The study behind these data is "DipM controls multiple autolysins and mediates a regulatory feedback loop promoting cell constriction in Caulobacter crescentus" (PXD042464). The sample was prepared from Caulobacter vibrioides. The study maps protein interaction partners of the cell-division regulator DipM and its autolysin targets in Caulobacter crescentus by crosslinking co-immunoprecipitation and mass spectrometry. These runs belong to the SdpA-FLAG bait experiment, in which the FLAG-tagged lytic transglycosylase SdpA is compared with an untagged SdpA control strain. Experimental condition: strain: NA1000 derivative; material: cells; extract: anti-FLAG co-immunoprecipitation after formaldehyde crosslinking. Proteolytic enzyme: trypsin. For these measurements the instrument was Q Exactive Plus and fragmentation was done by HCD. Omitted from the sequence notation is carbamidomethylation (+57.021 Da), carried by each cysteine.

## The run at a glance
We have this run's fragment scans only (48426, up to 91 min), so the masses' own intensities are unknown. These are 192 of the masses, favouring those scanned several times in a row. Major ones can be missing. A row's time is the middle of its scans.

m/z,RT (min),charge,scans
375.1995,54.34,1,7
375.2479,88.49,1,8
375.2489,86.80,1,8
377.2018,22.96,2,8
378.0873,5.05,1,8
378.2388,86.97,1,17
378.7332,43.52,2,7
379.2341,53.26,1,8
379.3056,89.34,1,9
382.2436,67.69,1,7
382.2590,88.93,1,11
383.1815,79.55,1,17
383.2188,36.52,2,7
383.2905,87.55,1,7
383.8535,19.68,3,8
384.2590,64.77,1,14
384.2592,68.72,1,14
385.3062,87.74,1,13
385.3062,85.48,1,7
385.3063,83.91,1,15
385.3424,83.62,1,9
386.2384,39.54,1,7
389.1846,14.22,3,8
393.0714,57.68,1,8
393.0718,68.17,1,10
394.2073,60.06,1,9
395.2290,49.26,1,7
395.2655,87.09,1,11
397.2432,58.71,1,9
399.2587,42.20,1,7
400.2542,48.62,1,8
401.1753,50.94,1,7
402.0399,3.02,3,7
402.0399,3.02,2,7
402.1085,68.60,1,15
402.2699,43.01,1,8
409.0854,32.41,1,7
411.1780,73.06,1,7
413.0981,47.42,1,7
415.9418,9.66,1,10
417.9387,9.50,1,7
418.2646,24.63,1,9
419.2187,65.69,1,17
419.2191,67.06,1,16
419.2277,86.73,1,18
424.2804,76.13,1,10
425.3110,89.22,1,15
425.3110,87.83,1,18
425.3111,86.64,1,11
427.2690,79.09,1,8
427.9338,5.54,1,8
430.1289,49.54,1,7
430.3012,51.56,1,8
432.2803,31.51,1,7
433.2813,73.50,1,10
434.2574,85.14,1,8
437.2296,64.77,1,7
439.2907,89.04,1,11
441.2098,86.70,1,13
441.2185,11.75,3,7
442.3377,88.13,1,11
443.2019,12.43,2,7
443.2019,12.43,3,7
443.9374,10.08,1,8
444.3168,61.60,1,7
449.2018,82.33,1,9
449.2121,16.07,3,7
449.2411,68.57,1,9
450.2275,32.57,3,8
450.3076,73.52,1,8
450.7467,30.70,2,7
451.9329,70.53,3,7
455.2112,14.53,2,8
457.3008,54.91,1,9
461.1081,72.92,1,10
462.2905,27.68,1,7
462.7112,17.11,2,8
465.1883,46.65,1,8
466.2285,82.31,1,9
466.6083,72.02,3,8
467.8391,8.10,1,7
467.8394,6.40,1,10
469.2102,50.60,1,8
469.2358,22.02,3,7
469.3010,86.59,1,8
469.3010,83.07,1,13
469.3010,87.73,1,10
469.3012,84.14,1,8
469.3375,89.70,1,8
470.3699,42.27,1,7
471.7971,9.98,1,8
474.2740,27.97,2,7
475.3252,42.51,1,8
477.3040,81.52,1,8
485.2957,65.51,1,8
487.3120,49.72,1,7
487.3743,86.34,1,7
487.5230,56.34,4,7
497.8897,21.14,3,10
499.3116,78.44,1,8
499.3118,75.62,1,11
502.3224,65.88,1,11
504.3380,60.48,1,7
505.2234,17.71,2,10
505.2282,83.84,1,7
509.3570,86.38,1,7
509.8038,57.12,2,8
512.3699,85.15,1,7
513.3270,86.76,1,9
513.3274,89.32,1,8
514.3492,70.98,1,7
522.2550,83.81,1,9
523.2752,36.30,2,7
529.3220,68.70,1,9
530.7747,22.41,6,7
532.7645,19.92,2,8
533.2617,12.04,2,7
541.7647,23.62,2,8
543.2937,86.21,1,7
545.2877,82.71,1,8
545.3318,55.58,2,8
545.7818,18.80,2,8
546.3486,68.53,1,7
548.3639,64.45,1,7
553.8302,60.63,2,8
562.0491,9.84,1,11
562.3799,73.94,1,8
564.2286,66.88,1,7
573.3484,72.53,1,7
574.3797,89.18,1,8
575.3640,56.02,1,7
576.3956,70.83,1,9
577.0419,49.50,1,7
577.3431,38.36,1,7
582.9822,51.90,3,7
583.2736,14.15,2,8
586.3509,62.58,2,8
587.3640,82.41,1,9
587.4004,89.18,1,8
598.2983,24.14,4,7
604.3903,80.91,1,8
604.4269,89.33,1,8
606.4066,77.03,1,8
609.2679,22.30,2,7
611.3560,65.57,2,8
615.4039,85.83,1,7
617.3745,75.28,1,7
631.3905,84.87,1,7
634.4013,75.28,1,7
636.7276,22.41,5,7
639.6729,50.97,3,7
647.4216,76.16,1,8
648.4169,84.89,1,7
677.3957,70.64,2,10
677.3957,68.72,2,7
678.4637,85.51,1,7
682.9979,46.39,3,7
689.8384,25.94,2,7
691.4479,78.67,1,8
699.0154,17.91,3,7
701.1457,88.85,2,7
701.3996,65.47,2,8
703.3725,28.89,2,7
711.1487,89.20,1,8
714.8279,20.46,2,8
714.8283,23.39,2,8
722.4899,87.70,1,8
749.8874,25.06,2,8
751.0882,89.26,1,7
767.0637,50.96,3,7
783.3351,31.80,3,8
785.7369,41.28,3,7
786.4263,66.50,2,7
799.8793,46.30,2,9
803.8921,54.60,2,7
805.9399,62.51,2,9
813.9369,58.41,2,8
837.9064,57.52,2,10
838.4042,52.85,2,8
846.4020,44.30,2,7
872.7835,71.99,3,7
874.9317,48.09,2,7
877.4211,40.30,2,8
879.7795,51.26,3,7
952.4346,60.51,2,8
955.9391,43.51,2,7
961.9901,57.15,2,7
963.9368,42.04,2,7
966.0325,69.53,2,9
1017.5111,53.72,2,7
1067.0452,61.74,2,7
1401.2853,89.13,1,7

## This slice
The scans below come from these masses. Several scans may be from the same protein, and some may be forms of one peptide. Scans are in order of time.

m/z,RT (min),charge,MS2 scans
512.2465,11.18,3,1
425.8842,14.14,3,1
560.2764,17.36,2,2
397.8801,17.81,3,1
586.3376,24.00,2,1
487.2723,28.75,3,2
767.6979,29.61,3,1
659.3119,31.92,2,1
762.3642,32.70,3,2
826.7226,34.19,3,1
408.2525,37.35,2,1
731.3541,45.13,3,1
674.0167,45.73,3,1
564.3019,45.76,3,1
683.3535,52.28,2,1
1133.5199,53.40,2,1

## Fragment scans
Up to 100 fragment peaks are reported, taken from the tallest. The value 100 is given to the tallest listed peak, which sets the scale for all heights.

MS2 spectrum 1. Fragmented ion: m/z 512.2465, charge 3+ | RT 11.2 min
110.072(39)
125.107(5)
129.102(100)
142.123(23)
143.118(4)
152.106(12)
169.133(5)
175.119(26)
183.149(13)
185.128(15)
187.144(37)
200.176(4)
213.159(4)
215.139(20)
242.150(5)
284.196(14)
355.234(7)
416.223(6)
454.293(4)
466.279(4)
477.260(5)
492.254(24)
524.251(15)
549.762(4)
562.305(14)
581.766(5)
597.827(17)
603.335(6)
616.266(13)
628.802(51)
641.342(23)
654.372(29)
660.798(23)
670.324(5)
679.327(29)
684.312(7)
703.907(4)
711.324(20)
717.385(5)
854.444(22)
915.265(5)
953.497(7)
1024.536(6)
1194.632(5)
Fragment ions: y1 = 175.12, y9^2+ = 524.25, y10^2+ = 581.77, y12^2+ = 660.80, y13^2+ = 711.32, b2 = 215.14, y4-CH4SO = 416.22, y9-CH4SO^2+ = 492.25, y10-CH4SO^2+ = 549.76, y12-CH4SO^2+ = 628.80, y13-CH4SO^2+ = 679.33, a2 = 187.14
Ranked matches:
1) LTGTDARDPQSAM[+15.9949]R (0.90)

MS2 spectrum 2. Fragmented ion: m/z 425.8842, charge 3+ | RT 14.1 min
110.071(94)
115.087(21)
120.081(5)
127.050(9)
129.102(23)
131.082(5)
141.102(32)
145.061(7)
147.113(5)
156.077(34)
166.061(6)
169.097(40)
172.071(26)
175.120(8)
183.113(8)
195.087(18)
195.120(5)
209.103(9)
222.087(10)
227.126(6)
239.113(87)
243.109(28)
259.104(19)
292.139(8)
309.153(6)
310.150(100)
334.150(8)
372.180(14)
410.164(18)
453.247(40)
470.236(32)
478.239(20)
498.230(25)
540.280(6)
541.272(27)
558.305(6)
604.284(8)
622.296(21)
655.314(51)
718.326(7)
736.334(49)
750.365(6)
Fragment ions: y1 = 156.08, y2 = 243.11, y4 = 453.25, y4^2+ = 227.13, b4 = 470.24, b5 = 541.27, b6 = 655.31, imm H = 110.07
Ranked matches:
1) RTPDANPAPLSH (0.99)

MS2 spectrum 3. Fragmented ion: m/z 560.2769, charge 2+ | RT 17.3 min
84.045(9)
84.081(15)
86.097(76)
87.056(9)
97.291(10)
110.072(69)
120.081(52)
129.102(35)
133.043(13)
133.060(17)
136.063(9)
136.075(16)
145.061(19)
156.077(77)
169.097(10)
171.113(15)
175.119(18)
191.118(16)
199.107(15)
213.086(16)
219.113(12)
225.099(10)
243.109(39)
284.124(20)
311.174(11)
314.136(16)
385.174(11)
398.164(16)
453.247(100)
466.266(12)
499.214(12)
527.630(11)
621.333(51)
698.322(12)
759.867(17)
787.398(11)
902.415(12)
Compared with scan 2, this peptide measures about 156.09 Da lighter. The peaks in common include that scan's y1, y2 and y4. Shifted by that mass: scan 2's b4 to 314.14 (b3 here), b5 to 385.17 (b4 here), b6 to 499.21 (b5 here).
Fragment ions: y1 = 156.08, y2 = 243.11, y4 = 453.25, y6 = 621.33, y6^2+ = 311.17, b2 = 199.11, b3 = 314.14, b4 = 385.17, b5 = 499.21, y2-H2O = 225.10, a2 = 171.11, internal-PA = 169.10, internal-PD = 213.09, internal-PDA = 284.12, internal-PAPLS = 466.27, imm L/I = 86.10, imm N = 87.06, imm H = 110.07
Ranked matches:
1) TPDANPAPLSH (0.99)

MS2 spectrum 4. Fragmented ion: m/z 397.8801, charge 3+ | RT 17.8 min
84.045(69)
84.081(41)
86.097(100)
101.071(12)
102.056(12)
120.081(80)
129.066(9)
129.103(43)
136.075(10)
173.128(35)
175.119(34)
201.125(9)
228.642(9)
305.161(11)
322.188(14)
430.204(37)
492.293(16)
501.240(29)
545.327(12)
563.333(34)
Fragment ions: y1 = 175.12, y2 = 322.19, y4 = 492.29, y5 = 563.33, b4 = 430.20, b5 = 501.24, y2-NH3 = 305.16, internal-AG = 129.07, imm E-H2O = 84.05, imm L/I = 86.10, imm Q = 101.07, imm E = 102.06, imm F = 120.08
Ranked matches:
1) RSGEAQAGIFR (0.99)

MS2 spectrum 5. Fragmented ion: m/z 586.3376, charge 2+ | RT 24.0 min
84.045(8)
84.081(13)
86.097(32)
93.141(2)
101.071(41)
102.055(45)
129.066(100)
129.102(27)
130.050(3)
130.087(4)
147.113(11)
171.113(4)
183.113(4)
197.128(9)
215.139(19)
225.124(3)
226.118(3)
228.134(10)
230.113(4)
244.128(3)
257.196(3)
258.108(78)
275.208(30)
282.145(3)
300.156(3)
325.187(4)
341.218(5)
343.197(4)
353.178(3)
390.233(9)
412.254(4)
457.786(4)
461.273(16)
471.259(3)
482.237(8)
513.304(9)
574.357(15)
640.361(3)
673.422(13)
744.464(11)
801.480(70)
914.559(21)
Fragment ions: y1 = 147.11, y2 = 275.21, y3 = 390.23, y4 = 461.27, y5 = 574.36, y6 = 673.42, y7 = 744.46, y8 = 801.48, y9 = 914.56, y9^2+ = 457.79, b2 = 129.07, b3 = 258.11, y1-H2O = 129.10, y1-NH3 = 130.09, y2-H2O = 257.20, y10-H2O^2+ = 513.30, b4-H2O = 353.18, a2 = 101.07, a3 = 230.11, internal-IG = 171.11, internal-GAV = 228.13, internal-DK = 244.13, internal-EIG-H2O = 282.15, internal-EIG = 300.16, internal-IGAV = 341.22, imm E-H2O = 84.05, imm K-NH3 = 84.08, imm L/I = 86.10, imm E = 102.06
Ranked matches:
1) GAEIGAVLADKK (0.99)

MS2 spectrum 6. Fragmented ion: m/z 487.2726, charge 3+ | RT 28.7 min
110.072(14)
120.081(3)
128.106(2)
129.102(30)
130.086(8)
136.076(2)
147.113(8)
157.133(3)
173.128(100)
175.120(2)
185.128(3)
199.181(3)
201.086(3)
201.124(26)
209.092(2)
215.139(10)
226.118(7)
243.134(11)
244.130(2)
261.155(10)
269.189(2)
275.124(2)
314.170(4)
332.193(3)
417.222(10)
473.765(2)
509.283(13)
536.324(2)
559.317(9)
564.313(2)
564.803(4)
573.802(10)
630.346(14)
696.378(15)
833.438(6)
Fragment ions: y1 = 147.11, y2 = 261.16, y3 = 332.19, y6 = 559.32, y7 = 696.38, y8 = 833.44, y8^2+ = 417.22, y9^2+ = 473.77, y10^2+ = 509.28, y11^2+ = 573.80, y12^2+ = 630.35, b2 = 201.12, y1-H2O = 129.10, y1-NH3 = 130.09, y2-NH3 = 244.13, a2 = 173.13, internal-AL-CO = 157.13, internal-AL = 185.13, internal-EA = 201.09, internal-IE-CO = 215.14, internal-IE = 243.13, internal-HH = 275.12, internal-IEA = 314.17, imm H = 110.07
Ranked matches:
1) SLIEALHHGGLANK (0.99)

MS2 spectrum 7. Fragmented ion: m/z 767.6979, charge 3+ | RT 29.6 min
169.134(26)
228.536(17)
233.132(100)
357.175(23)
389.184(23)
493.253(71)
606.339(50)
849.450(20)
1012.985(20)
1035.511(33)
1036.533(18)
Fragment ions: y5 = 493.25, y6 = 606.34, y9 = 849.45, y11 = 1035.51, b3 = 389.18, a2 = 233.13
Ranked matches:
1) M[+15.9949]LQAANHQGGNQGEGSVLGGFGR (0.60)

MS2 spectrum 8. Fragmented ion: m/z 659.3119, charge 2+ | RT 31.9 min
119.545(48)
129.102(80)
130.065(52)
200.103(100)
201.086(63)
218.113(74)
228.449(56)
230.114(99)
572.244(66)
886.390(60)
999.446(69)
Fragment ions: y2 = 218.11, b5 = 572.24, b7 = 886.39, b8 = 999.45, y2-H2O = 200.10, y2-NH3 = 201.09, internal-TQ = 230.11
Ranked matches:
1) DNRGEWQLTQA (0.90)

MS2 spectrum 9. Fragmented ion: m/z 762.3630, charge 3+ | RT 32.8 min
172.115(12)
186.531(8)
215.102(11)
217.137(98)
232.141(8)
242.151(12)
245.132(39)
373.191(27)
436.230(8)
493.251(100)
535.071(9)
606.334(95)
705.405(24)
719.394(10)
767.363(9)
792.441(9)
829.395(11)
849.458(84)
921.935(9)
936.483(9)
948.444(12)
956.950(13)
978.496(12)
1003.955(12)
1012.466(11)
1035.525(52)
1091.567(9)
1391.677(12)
Fragment ions: y2 = 232.14, y4 = 436.23, y5 = 493.25, y6 = 606.33, y7 = 705.41, y8 = 792.44, y9 = 849.46, y10 = 978.50, y11 = 1035.53, y15 = 1391.68, y20^2+ = 956.95, b2 = 245.13, b3 = 373.19, y20-NH3^2+ = 948.44, y21-NH3^2+ = 1012.47, a2 = 217.14, internal-LQ = 242.15
Ranked matches:
1) MLQAANHQGGNQGEGSVLGGFGR (0.99)

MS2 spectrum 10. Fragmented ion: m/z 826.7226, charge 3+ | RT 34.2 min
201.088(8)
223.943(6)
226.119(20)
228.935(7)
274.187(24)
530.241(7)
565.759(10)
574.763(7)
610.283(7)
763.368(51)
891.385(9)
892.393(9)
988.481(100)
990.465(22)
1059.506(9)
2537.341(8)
Fragment ions: y2 = 274.19, y6 = 763.37, y8 = 988.48, y9 = 1059.51, b9 = 891.39, b10 = 990.47, b12^2+ = 574.76, b13^2+ = 610.28, b2-H2O = 226.12, b11-H2O^2+ = 530.24, b12-H2O^2+ = 565.76, internal-AE = 201.09, b9 iso1 = 892.39
Ranked matches:
1) KDFGGEDAAVSAAEAAPQPYNDVR (0.90)

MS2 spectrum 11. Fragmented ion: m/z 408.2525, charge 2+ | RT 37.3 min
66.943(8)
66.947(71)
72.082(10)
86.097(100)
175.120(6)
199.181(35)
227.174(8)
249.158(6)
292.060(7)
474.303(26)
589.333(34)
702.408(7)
Fragment ions: y1 = 175.12, y4 = 474.30, y5 = 589.33, y6 = 702.41, b2 = 227.17, a2 = 199.18, imm V = 72.08, imm L/I = 86.10
Ranked matches:
1) LLDLSVR (0.90)
2) ILDLSVR (0.10)
I/L variants: identical fragment masses.

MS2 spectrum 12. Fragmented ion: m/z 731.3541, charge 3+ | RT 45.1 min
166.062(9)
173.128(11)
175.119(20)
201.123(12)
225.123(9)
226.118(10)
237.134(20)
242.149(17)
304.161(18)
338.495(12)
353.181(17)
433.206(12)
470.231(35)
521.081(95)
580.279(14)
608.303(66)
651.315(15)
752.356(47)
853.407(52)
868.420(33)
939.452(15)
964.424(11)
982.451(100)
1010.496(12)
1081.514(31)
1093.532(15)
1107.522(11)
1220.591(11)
Fragment ions: y1 = 175.12, y2 = 304.16, y3 = 433.21, y4 = 580.28, y5 = 651.32, y6 = 752.36, y7 = 853.41, y8 = 982.45, y9 = 1081.51, b2 = 237.13, b5 = 608.30, b6^2+ = 353.18, b7 = 868.42, b8 = 939.45, b8^2+ = 470.23, b9 = 1010.50, y8-H2O = 964.42, b10-H2O = 1093.53, internal-TV-CO = 173.13, internal-TV = 201.12
Ranked matches:
1) VHEELPYAATVETTAFEER (0.99)

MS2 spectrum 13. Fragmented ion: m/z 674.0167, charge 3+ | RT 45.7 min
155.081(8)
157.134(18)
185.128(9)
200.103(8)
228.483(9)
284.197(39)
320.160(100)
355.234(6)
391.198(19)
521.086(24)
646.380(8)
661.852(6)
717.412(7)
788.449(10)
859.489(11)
Fragment ions: y6 = 646.38, y7 = 717.41, y8 = 788.45, y9 = 859.49
Ranked matches:
1) GGKTPNYDAASVAAAAEVLSK (0.60)

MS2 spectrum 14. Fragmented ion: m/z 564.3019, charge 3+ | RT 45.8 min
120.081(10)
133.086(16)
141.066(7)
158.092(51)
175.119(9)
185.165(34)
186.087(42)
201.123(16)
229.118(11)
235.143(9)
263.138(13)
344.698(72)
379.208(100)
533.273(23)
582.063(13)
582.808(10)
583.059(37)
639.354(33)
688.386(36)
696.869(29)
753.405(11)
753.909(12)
Fragment ions: y1 = 175.12, y5 = 688.39, y5^2+ = 344.70, y8^2+ = 533.27, y9^2+ = 582.81, y10^2+ = 639.35, y11^2+ = 696.87, y12^2+ = 753.41, b2 = 186.09, a2 = 158.09, internal-LD-CO = 201.12, internal-LD = 229.12, internal-VY-CO = 235.14, internal-VY = 263.14, y12^2+ iso1 = 753.91
Ranked matches:
1) NALDIVYVDYPRPR (0.99)

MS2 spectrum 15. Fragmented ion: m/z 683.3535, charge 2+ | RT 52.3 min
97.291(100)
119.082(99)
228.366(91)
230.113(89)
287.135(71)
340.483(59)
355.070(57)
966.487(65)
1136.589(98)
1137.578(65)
Fragment ions: y8 = 966.49, y10 = 1136.59, b2 = 230.11, b3 = 287.14
Ranked matches:
1) TQGIEALLDYSR (0.90)

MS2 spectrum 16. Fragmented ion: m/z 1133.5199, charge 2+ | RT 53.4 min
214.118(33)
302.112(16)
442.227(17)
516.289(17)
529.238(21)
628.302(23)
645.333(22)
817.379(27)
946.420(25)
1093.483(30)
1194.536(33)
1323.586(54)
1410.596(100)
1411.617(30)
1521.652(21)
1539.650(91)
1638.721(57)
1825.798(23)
Fragment ions: y6 = 516.29, y7 = 645.33, y9 = 817.38, y10 = 946.42, y11 = 1093.48, y12 = 1194.54, y13 = 1323.59, y14 = 1410.60, y15 = 1539.65, y16 = 1638.72, b2 = 214.12, b4 = 442.23, b5 = 628.30, y15-H2O = 1521.65, internal-DW = 302.11, internal-NLDW = 529.24
Ranked matches:
1) VNLDWVESETFEGDEGAAAAR (0.99)

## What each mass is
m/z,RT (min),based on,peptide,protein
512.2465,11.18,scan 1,LTGTDARDPQSAM[+15.9949]R,pyridoxal kinase (A0A0H3C5I0)
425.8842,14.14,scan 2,RTPDANPAPLSH,ABC transporter ATP-binding protein (A0A0H3C9Q6)
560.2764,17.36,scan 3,TPDANPAPLSH,ABC transporter ATP-binding protein (A0A0H3C9Q6)
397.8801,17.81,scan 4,RSGEAQAGIFR,rlmJ
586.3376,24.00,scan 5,GAEIGAVLADKK,pyridoxal kinase (A0A0H3C5I0)
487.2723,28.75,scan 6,SLIEALHHGGLANK,pyrG
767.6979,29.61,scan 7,M[+15.9949]LQAANHQGGNQGEGSVLGGFGR (uncertain),"AIM24 family protein (A0A0H3C5S8), if the peptide is right"
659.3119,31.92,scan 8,DNRGEWQLTQA,17 kDa surface antigen (A0A0H3C5P3)
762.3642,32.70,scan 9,MLQAANHQGGNQGEGSVLGGFGR,AIM24 family protein (A0A0H3C5S8)
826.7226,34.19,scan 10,KDFGGEDAAVSAAEAAPQPYNDVR,Uncharacterized protein (A0A0H3CC34)
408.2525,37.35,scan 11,LLDLSVR,GumN superfamily protein (A0A0H3C655)
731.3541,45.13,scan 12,VHEELPYAATVETTAFEER,era
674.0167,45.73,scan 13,GGKTPNYDAASVAAAAEVLSK (uncertain),"Phospho-2-dehydro-3-deoxyheptonate aldolase (A0A0H3C6M7), if the peptide is right"
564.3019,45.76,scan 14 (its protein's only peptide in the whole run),NALDIVYVDYPRPR,DUF3088 domain-containing protein (A0A0H3C5N4) (rests on one peptide)
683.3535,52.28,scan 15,TQGIEALLDYSR,hisD
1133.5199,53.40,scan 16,VNLDWVESETFEGDEGAAAAR,pyrG

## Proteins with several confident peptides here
- Scans 1 and 5: 2 peptides of pyridoxal kinase (CCNA_00256, A0A0H3C5I0). These scans cover residues 159-172 and 189-200 of its 283 residues.
- Scans 2 and 3: 2 peptides of ABC transporter ATP-binding protein (CCNA_02173, A0A0H3C9Q6). These scans cover residues 238-249 of its 249 residues.
- Scans 6 and 16: 2 peptides of CTP synthase (pyrG, B8GW64). These scans cover residues 313-326 and 329-349 of its 550 residues.